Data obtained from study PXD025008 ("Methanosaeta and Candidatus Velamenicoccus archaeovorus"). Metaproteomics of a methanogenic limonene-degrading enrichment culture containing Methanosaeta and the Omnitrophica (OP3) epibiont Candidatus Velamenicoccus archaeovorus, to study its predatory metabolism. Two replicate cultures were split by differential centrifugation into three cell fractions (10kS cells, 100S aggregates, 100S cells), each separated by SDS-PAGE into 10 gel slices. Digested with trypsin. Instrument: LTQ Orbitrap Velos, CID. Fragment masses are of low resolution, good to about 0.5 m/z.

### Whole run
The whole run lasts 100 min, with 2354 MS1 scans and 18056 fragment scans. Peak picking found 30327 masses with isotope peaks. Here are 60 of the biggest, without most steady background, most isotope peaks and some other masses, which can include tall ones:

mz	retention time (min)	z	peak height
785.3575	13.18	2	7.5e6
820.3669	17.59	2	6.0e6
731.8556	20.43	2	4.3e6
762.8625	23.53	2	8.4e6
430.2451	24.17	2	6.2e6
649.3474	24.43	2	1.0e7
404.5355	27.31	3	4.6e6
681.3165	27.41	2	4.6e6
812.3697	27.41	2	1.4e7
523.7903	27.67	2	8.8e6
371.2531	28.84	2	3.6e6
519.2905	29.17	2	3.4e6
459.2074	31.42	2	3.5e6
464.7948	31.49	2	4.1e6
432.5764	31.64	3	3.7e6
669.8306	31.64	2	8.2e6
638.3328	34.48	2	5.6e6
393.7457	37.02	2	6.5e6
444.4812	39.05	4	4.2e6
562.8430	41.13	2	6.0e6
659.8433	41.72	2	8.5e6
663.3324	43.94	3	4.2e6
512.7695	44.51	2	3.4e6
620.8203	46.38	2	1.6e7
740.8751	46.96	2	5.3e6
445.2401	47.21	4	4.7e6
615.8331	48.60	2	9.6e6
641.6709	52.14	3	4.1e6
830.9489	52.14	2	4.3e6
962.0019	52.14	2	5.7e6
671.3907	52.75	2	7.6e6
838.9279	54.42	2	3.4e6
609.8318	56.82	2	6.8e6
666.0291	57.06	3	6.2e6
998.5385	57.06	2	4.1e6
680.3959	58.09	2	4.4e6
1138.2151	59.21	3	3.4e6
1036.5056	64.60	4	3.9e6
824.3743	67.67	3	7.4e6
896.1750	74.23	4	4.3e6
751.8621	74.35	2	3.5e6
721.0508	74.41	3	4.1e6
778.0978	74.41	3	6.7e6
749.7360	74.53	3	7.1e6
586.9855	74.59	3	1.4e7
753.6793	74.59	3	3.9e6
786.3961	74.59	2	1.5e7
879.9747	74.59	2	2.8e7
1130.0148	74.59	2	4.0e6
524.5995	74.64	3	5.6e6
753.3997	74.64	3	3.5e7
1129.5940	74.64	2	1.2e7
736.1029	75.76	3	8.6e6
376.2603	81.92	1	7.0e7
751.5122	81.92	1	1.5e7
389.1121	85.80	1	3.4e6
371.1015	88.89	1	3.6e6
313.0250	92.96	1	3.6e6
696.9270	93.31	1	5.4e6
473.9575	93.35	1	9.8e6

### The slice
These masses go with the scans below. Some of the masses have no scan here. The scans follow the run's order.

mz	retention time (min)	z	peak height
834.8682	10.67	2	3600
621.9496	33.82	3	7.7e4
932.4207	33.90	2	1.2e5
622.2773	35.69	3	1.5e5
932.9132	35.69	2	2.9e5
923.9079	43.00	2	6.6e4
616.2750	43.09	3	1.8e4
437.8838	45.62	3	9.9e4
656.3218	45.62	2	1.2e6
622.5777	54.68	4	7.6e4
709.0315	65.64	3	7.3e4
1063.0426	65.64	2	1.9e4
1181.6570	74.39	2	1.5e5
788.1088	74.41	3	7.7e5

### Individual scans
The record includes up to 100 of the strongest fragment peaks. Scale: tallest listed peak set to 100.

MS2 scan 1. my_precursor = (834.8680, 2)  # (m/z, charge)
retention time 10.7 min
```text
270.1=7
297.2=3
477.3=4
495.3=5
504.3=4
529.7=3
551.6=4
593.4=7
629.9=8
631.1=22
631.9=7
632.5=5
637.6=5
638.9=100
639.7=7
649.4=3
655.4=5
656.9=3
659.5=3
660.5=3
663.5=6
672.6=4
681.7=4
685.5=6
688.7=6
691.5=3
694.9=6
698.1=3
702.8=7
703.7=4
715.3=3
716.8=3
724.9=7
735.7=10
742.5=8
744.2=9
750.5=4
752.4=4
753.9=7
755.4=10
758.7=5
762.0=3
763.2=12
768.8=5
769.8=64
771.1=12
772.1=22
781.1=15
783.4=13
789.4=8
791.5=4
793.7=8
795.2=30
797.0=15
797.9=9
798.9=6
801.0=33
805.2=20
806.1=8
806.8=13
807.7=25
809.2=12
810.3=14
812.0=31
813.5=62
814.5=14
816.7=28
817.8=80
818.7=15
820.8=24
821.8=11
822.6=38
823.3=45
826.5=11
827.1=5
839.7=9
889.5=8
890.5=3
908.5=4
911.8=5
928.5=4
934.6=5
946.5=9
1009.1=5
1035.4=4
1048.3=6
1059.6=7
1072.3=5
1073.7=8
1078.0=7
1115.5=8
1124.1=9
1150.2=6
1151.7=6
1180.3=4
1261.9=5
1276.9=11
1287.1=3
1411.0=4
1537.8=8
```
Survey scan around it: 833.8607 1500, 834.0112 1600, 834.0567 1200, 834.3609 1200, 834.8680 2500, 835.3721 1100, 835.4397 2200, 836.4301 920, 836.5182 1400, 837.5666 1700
Leading candidate: not identified

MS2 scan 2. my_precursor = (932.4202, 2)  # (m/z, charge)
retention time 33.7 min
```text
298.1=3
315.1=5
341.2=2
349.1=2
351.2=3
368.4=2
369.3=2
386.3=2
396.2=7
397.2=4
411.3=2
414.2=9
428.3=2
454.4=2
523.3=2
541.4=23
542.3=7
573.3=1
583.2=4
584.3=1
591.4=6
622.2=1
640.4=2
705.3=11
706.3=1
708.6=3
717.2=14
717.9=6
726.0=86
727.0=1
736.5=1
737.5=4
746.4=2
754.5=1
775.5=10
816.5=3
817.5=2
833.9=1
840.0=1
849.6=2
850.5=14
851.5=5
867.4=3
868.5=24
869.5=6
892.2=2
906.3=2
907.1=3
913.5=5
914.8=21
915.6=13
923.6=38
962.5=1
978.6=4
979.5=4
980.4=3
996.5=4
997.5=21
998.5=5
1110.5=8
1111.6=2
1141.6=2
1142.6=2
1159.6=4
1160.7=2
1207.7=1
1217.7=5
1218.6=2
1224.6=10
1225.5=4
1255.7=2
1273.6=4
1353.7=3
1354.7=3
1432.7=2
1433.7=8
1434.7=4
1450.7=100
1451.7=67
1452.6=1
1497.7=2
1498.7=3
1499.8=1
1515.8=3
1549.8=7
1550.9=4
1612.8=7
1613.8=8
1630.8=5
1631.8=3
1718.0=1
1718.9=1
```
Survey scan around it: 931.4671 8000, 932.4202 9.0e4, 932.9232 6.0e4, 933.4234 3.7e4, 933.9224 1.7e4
Leading candidate: QGEVPENLEYNGNADSK
Chance of being right: 99%
Matched peaks: 1450.7 -> y13, 726.0 -> y13^2, 1451.7 -> y13+i, 923.6 -> p-H2O^2, 868.5 -> y8, 997.5 -> y9, 850.5 -> b8-NH3, 705.3 -> y7, 1224.6 -> y11, 775.5 -> y14^2, 414.2 -> b4, 1110.5 -> y10, 1433.7 -> y13-NH3, 1612.8 -> b15-H2O, 396.2 -> b4-H2O, 1549.8 -> y14, 869.5 -> y8+i, 591.4 -> y6, 315.1 -> b3, 998.5 -> y9+i, 1630.8 -> b15, 996.5 -> b9, 1550.9 -> y14+i, 1434.7 -> y13-NH3+i, 1273.6 -> b11, 978.6 -> b9-H2O, 1225.5 -> y11+i, 737.5 -> b7-NH3, 1159.6 -> b10, 1353.7 -> y12, 1631.8 -> b15+i, 867.4 -> b8, 1515.8 -> b14, 1498.7 -> b14-NH3, 298.1 -> b3-NH3, 1354.7 -> y12+i, 1111.6 -> y10+i, 640.4 -> b6, 849.6 -> b8-H2O, 1142.6 -> b10-NH3, 1160.7 -> b10+i, 1432.7 -> y13-H2O, 1497.7 -> b14-H2O, 706.3 -> y7+i, 1499.8 -> b14-NH3+i

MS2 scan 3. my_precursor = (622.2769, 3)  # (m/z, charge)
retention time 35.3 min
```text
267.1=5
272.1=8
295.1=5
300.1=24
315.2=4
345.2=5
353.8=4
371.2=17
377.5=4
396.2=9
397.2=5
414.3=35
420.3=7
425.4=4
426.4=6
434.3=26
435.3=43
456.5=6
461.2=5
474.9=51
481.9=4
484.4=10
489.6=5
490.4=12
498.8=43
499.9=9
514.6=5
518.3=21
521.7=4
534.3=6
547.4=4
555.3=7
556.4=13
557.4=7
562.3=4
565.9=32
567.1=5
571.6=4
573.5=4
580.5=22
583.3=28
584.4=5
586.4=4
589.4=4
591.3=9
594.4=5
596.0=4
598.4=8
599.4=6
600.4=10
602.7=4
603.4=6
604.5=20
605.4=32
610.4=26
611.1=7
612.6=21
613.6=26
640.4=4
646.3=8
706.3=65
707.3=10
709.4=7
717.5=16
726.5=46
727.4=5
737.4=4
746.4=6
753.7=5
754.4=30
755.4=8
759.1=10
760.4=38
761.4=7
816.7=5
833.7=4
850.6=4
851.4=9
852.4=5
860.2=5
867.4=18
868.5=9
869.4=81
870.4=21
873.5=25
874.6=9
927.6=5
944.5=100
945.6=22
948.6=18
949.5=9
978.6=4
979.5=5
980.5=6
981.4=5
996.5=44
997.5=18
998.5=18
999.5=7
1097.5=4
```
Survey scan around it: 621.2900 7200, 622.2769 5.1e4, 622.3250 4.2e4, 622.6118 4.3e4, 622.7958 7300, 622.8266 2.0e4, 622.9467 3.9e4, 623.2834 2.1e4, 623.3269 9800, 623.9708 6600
Relative to scan 2, this peptide measures about 0.98 Da heavier. The peaks in common include that scan's b3, b4, b6, b8, b9, y6 and y13^2.
Leading candidate: QGEVPENLEYN(deam)GNADSK
Chance of being right: 98%
Matched peaks: 869.4 -> y8, 706.3 -> y7, 726.5 -> y13^2, 996.5 -> b9, 498.8 -> b9^2, 435.3 -> y8^2, 414.3 -> b4, 754.4 -> b7, 613.6 -> y11^2, 434.3 -> b8^2, 580.5 -> b10^2, 870.4 -> y8+i, 604.5 -> y11-H2O^2, 998.5 -> y9, 867.4 -> b8, 997.5 -> b9+i, 717.5 -> y13-H2O^2, 556.4 -> y10^2, 707.3 -> y7+i, 759.1 -> b14^2, 868.5 -> b8+i, 591.3 -> y6, 396.2 -> b4-H2O, 755.4 -> b7+i, 999.5 -> y9+i, 420.3 -> y4, 534.3 -> y5, 737.4 -> b7-NH3, 315.2 -> b3, 640.4 -> b6

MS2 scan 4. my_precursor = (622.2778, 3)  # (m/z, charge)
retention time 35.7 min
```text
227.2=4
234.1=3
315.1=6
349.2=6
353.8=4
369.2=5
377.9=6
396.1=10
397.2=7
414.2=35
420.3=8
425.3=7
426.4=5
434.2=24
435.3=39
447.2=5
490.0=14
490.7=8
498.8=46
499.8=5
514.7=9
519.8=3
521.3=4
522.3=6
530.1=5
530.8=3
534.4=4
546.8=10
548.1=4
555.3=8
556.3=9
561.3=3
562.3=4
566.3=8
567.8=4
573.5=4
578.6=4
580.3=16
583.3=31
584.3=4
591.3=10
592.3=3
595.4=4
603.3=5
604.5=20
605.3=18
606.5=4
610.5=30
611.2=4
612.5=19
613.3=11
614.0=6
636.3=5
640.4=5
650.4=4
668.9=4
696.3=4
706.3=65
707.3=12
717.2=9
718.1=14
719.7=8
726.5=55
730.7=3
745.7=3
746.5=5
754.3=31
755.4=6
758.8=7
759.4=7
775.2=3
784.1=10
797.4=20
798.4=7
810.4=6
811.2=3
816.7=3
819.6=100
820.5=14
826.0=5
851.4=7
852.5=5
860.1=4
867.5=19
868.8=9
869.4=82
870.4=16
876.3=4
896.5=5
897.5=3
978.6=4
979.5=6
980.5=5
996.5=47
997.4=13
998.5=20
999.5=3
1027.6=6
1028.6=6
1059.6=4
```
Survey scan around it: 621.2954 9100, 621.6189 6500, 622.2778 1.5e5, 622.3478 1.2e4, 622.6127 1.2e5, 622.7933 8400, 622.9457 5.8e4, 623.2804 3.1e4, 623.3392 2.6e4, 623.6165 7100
The same precursor as scan 3 and at about the same time. Shared peaks include that scan's y4, y6, y7, y8, y8^2, y9, y10^2 and y13^2.
Leading candidate: QGEVPENLEYN(deam)GNADSK
Chance of being right: 95%
Matched peaks: 869.4 -> y8, 706.3 -> y7, 726.5 -> y13^2, 996.5 -> b9, 498.8 -> b9^2, 435.3 -> y8^2, 414.2 -> b4, 754.3 -> b7, 434.2 -> b8^2, 998.5 -> y9, 604.5 -> y11-H2O^2, 867.5 -> b8, 870.4 -> y8+i, 580.3 -> b10^2, 997.4 -> b9+i, 707.3 -> y7+i, 591.3 -> y6, 396.1 -> b4-H2O, 868.8 -> y16^2, 556.3 -> y10^2, 420.3 -> y4, 315.1 -> b3, 755.4 -> b7+i, 349.2 -> y3, 999.5 -> y9+i, 592.3 -> y6+i, 234.1 -> y2

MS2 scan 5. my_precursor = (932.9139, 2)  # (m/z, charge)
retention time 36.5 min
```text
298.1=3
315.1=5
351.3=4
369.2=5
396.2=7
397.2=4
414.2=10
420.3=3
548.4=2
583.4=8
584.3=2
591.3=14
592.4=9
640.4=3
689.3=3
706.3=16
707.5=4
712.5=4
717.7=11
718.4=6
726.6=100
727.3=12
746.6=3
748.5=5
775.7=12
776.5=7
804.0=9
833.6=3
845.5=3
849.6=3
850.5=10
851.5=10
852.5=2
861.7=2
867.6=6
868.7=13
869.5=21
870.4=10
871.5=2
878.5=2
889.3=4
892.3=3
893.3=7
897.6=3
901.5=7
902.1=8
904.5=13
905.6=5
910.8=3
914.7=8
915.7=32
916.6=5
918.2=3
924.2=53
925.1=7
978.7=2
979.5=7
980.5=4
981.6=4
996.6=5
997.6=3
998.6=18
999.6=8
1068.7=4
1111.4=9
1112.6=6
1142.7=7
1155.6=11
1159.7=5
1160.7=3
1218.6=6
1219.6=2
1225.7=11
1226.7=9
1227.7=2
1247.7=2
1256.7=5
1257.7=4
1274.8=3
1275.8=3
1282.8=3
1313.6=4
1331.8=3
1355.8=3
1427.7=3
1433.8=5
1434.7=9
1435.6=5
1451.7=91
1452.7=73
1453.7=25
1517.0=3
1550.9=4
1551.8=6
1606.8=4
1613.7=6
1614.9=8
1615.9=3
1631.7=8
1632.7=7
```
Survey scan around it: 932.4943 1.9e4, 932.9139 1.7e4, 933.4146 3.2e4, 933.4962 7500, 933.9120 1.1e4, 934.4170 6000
The same neutral mass as scan 4, at another charge. The peaks in common include that scan's b8, b9, y4, y6, y7, y8, y9 and y13^2.
Leading candidate: QGEVPENLEYN(deam)GNADSK
Chance of being right: 98%
Matched peaks: 726.6 -> y13^2, 1451.7 -> y13, 1452.7 -> y13+i, 924.2 -> p-H2O^2, 869.5 -> y8, 998.6 -> y9, 706.3 -> y7, 591.3 -> y6, 1225.7 -> y11, 414.2 -> b4, 850.5 -> b8-NH3, 870.4 -> y8+i, 1111.4 -> y10, 1434.7 -> y13-NH3, 1226.7 -> y11+i, 999.6 -> y9+i, 1614.9 -> b15-NH3, 1631.7 -> b15, 979.5 -> b9-NH3, 396.2 -> b4-H2O, 1632.7 -> b15+i, 1613.7 -> b15-H2O, 1112.6 -> y10+i, 867.6 -> b8, 315.1 -> b3, 1435.6 -> y13-NH3+i, 996.6 -> b9, 1159.7 -> b10, 1256.7 -> b11-H2O, 1313.6 -> b12-H2O, 707.5 -> y7+i, 1257.7 -> b11-H2O+i, 1550.9 -> y14, 1274.8 -> b11, 420.3 -> y4, 1331.8 -> b12, 997.6 -> b9+i, 689.3 -> y7-NH3, 1427.7 -> b13-H2O, 640.4 -> b6, 298.1 -> b3-NH3, 1615.9 -> b15-NH3+i, 1275.8 -> b11+i, 1160.7 -> b10+i

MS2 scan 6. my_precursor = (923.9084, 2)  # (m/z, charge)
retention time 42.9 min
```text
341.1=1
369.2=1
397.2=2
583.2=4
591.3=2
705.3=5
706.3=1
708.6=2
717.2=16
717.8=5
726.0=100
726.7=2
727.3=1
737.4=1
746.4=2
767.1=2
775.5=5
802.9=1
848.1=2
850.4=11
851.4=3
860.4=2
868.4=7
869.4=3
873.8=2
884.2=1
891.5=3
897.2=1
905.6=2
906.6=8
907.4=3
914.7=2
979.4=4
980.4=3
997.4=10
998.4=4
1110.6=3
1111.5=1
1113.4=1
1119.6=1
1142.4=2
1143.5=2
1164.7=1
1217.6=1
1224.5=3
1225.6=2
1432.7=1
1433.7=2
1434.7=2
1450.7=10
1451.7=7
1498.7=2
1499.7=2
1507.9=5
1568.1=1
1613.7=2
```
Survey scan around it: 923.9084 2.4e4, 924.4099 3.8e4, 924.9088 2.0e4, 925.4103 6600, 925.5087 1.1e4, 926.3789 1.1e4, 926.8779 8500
Relative to scan 2, the neutral mass is about 17.02 Da lighter. Shared peaks include that scan's y6, y7, y9, y10, y11, y13, y13^2 and y14^2. Moved by the same mass: that scan's b8 to 850.4, b10 to 1142.4.
Leading candidate: (pyro)-QGEVPENLEYNGNADSK
Chance of being right: 99%
Matched peaks: 726.0 -> y13^2, 717.2 -> y13-H2O^2 or y13-NH3^2, 850.4 -> b8, 1450.7 -> y13, 997.4 -> y9, 1451.7 -> y13+i, 705.3 -> y7, 775.5 -> y14^2, 998.4 -> y9+i, 1110.6 -> y10, 1224.5 -> y11, 1433.7 -> y13-NH3, 591.3 -> y6, 1142.4 -> b10, 1434.7 -> y13-NH3+i, 1143.5 -> b10+i, 1225.6 -> y11+i, 1111.5 -> y10+i, 706.3 -> y7+i

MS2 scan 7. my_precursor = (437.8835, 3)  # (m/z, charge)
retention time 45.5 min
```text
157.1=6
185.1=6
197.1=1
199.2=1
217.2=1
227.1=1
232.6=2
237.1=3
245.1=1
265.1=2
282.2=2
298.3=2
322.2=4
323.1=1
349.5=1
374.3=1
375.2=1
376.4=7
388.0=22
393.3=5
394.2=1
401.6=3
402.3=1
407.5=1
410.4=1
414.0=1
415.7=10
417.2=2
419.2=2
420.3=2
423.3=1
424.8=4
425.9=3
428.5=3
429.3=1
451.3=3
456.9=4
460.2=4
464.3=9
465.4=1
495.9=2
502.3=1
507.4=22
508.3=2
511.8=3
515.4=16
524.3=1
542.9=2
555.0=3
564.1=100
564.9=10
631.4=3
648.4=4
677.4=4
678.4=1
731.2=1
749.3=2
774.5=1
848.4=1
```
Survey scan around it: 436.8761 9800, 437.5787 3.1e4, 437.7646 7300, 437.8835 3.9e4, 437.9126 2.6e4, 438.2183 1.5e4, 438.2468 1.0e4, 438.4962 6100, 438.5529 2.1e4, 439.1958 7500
Leading candidate: TYYYGTVAAFR
Chance of being right: 99%
Matched peaks: 515.4 -> y9-H2O^2, 415.7 -> b7-H2O^2, 464.3 -> y4, 157.1 -> y1-H2O, 393.3 -> y3, 424.8 -> b7^2, 322.2 -> y2, 460.2 -> b8^2, 648.4 -> b5, 451.3 -> b8-H2O^2, 237.1 -> a2, 495.9 -> b9^2, 749.3 -> b6, 394.2 -> y3+i, 465.4 -> y4+i

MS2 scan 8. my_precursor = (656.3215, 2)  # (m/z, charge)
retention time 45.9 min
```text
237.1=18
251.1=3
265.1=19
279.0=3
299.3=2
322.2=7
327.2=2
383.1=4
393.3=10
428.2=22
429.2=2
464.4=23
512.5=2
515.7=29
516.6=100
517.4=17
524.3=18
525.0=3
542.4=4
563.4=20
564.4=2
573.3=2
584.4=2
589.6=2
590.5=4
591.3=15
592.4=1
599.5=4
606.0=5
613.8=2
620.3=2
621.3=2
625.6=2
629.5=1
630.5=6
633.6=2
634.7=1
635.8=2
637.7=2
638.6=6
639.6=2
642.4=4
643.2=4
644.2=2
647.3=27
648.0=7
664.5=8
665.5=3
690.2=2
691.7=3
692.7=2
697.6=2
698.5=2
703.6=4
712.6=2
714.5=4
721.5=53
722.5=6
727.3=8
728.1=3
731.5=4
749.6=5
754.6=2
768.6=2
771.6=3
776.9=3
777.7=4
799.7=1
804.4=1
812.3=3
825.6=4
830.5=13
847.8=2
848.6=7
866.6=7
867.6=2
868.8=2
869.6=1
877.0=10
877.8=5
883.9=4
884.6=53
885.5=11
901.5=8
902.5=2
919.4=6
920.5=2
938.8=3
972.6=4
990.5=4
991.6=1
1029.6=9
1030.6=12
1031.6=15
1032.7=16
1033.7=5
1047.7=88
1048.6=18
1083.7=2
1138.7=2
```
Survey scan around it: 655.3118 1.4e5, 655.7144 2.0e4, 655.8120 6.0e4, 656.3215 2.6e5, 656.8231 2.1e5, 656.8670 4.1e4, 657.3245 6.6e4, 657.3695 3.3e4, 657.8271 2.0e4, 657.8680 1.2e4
Same neutral mass as scan 7, in a different charge state and at about the same time. The peaks in common include scan 7's y2, y3 and y4.
Leading candidate: TYYYGTVAAFR
Chance of being right: 99%
Matched peaks: 1047.7 -> y9, 721.5 -> y7, 884.6 -> y8, 647.3 -> p-H2O^2, 464.4 -> y4, 428.2 -> b3, 563.4 -> y5 or a4, 265.1 -> b2, 1048.6 -> y9+i, 237.1 -> a2, 524.3 -> y9^2, 591.3 -> b4, 830.5 -> b7-H2O, 1030.6 -> y9-NH3, 885.5 -> y8+i, 393.3 -> y3, 1029.6 -> y9-H2O, 664.5 -> y6, 901.5 -> b8-H2O, 866.6 -> y8-H2O, 322.2 -> y2, 848.6 -> b7, 722.5 -> y7+i, 919.4 -> b8, 606.0 -> y10^2, 703.6 -> y7-H2O, 972.6 -> b9-H2O, 731.5 -> b6-H2O, 990.5 -> b9, 665.5 -> y6+i, 902.5 -> b8-H2O+i, 429.2 -> b3+i, 920.5 -> b8+i, 592.4 -> b4+i, 991.6 -> b9+i

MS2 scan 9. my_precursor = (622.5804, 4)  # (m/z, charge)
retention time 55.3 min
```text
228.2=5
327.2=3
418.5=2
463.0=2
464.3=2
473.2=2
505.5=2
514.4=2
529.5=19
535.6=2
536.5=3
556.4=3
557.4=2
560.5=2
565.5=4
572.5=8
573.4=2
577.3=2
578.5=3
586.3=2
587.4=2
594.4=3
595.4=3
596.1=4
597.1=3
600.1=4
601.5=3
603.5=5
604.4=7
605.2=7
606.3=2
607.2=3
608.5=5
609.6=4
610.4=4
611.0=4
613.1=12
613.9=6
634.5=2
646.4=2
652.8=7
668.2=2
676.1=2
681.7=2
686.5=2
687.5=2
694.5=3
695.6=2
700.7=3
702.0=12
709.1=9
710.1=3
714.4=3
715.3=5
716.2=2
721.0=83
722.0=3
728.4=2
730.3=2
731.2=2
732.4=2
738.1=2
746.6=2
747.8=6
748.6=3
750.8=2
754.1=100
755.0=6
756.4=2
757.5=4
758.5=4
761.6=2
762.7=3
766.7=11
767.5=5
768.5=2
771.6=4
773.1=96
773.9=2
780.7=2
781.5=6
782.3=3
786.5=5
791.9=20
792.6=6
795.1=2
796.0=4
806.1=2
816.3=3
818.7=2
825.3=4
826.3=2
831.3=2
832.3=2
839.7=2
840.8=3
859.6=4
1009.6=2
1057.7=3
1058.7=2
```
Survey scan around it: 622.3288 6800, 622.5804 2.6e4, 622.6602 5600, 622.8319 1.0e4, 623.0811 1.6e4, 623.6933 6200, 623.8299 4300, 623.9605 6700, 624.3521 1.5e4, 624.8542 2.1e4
Leading candidate: LNVGFTHSVDYPVPEGIKIDASK at M+1
Chance of being right: 99%
Matched peaks: 754.1 -> y21^3, 721.0 -> y20^3, 791.9 -> y22^3, 529.5 -> y10^2, 702.0 -> y19^3, 613.1 -> y17-H2O^3, 766.7 -> y14^2, 709.1 -> y13^2, 228.2 -> b2, 1057.7 -> y10, 327.2 -> b3, 1058.7 -> y10+i

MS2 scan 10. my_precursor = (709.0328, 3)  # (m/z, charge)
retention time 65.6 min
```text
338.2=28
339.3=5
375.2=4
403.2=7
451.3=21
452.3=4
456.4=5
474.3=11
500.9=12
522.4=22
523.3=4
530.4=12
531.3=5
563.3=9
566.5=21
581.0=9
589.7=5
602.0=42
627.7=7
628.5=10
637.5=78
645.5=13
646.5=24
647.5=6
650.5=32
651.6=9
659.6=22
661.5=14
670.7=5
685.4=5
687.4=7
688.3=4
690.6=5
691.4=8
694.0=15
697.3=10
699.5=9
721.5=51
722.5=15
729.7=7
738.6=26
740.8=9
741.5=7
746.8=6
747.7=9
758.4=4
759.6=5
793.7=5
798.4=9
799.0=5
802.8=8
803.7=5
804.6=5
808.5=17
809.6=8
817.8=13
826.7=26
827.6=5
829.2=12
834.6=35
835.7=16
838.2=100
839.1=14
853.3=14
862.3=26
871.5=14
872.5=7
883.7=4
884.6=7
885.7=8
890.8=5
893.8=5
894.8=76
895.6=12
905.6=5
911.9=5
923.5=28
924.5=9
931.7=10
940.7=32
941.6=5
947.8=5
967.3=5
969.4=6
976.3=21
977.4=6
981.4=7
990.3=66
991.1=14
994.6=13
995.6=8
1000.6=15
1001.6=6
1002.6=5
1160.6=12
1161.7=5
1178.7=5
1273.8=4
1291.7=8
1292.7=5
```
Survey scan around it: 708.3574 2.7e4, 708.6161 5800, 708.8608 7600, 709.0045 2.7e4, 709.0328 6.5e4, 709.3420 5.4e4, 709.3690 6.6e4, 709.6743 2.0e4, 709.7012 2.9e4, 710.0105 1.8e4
Leading candidate: TSDVAGDGTTTATILAQAIYR
Chance of being right: 99%
Matched peaks: 838.2 -> b18^2, 637.5 -> b14-H2O^2, 894.8 -> b19^2, 721.5 -> y6, 602.0 -> y11-H2O^2, 834.6 -> y7, 650.5 -> y5, 338.2 -> y2, 862.3 -> y17^2, 738.6 -> b16^2, 826.7 -> y16^2, 646.5 -> b14^2 or b7, 522.4 -> y4, 976.3 -> b20^2, 451.3 -> y3, 835.7 -> y7+i, 722.5 -> y6+i, 694.0 -> b15-H2O^2, 661.5 -> y12^2, 829.2 -> b18-H2O^2, 530.4 -> b12-H2O^2, 1160.6 -> b13-H2O, 474.3 -> b5 or y8^2, 651.6 -> y5+i, 581.0 -> b13-H2O^2, 1291.7 -> b14, 403.2 -> b4, 1178.7 -> b13, 456.4 -> b5-H2O, 1161.7 -> b13-H2O+i, 947.8 -> y8, 685.4 -> b8-H2O, 1292.7 -> b14+i, 452.3 -> y3+i, 523.3 -> y4+i

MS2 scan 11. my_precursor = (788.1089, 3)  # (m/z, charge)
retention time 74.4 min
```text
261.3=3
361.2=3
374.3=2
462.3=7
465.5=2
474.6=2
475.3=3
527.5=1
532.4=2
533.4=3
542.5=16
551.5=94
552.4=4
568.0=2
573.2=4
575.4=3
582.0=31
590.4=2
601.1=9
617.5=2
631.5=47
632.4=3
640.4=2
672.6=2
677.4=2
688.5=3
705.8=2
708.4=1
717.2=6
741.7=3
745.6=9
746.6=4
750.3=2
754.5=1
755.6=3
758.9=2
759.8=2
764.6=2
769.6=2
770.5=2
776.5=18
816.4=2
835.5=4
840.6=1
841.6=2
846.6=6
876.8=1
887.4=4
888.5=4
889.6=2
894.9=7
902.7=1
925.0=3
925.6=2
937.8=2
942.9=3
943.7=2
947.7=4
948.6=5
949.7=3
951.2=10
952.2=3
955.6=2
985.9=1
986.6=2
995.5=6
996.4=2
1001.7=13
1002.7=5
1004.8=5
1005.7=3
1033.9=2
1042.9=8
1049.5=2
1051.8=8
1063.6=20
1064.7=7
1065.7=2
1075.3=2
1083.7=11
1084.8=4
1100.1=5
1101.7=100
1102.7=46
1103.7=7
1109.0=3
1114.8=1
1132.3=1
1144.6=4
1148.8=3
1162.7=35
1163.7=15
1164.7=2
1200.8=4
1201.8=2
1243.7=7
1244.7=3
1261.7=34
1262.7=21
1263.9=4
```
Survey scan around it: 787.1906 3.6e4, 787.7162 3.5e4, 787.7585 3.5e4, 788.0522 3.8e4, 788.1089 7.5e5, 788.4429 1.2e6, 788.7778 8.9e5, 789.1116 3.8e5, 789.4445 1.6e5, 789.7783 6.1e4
Leading candidate: IFITDSSALDVVPGTTGLITTIK
Chance of being right: 99%
Matched peaks: 1101.7 -> y11, 551.5 -> y11^2, 631.5 -> b12^2, 1102.7 -> y11+i, 1162.7 -> b11, 1261.7 -> b12, 582.0 -> b11^2, 1262.7 -> b12+i, 1063.6 -> b10, 542.5 -> y11-H2O^2, 1163.7 -> b11+i, 1001.7 -> b20^2, 1083.7 -> y11-H2O, 951.2 -> b19^2, 745.6 -> y7, 601.1 -> y12^2, 1042.9 -> y21-H2O^2 or b21-H2O^2, 1064.7 -> b10+i, 462.3 -> y4, 1243.7 -> b12-H2O, 846.6 -> y8, 1004.8 -> y10, 948.6 -> b9, 835.5 -> b8, 746.6 -> y7+i, 1084.8 -> y11-H2O+i, 947.7 -> y9, 1144.6 -> b11-H2O, 1200.8 -> y12, 1005.7 -> y10+i, 575.4 -> y5, 1244.7 -> b12-H2O+i, 361.2 -> y3, 261.3 -> b2, 475.3 -> b4, 688.5 -> y6, 949.7 -> b9+i, 374.3 -> b3, 1201.8 -> y12+i, 590.4 -> b5, 758.9 -> b15^2, 677.4 -> b6

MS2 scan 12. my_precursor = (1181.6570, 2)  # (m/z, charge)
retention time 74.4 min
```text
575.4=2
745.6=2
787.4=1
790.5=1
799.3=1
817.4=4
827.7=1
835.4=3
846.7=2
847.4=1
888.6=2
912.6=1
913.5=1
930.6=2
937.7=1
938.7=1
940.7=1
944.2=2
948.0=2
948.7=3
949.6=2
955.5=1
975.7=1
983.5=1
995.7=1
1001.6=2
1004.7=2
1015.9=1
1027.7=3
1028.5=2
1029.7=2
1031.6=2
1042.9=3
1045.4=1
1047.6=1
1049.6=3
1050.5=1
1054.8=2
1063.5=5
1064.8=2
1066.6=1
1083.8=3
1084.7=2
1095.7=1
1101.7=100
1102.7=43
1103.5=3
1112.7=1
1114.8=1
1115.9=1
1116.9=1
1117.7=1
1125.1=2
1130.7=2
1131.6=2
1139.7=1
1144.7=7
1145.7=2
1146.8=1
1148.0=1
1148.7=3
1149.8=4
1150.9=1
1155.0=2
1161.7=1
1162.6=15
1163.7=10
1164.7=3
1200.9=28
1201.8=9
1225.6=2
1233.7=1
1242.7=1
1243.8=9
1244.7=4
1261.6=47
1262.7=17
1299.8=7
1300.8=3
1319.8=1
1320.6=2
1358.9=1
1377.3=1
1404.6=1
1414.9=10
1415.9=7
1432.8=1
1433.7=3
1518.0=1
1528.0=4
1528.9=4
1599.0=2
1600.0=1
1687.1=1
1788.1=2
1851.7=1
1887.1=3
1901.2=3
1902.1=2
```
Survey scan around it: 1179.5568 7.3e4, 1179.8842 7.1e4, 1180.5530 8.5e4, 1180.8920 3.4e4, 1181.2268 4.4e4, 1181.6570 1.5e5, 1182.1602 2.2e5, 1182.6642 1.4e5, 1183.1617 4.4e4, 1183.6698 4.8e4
Same neutral mass as scan 11, in a different charge state and at about the same time. Recurring here: scan 11's b8, b9, b10, b11, b12, y8, y11 and y12.
Leading candidate: IFITDSSALDVVPGTTGLITTIK
Chance of being right: 99%
Matched peaks: 1101.7 -> y11, 1261.6 -> b12, 1102.7 -> y11+i, 1200.9 -> y12, 1262.7 -> b12+i, 1162.6 -> b11, 1414.9 -> y14, 1163.7 -> b11+i, 1201.8 -> y12+i, 1243.8 -> b12-H2O, 1144.7 -> b11-H2O, 1299.8 -> y13, 1063.5 -> b10, 1244.7 -> b12-H2O+i, 1528.0 -> y15, 1528.9 -> y15+i, 817.4 -> b8-H2O, 1300.8 -> y13+i, 948.7 -> b9, 1901.2 -> b19, 835.4 -> b8, 1083.8 -> y11-H2O, 1145.7 -> b11-H2O+i, 949.6 -> b9+i, 846.7 -> y8, 1902.1 -> b19+i

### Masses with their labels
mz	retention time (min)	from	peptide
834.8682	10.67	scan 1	unlabelled
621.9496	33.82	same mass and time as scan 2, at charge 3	QGEVPENLEYNGNADSK
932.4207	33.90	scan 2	QGEVPENLEYNGNADSK
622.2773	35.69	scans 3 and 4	QGEVPENLEYN(deam)GNADSK
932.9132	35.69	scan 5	QGEVPENLEYN(deam)GNADSK
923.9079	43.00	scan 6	(pyro)-QGEVPENLEYNGNADSK
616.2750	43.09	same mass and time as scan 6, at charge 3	(pyro)-QGEVPENLEYNGNADSK
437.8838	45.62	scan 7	TYYYGTVAAFR
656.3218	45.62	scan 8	TYYYGTVAAFR
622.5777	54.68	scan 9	LNVGFTHSVDYPVPEGIKIDASK at M+1
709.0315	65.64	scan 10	TSDVAGDGTTTATILAQAIYR
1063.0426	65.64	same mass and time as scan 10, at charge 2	TSDVAGDGTTTATILAQAIYR
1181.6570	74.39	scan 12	IFITDSSALDVVPGTTGLITTIK
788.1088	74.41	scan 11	IFITDSSALDVVPGTTGLITTIK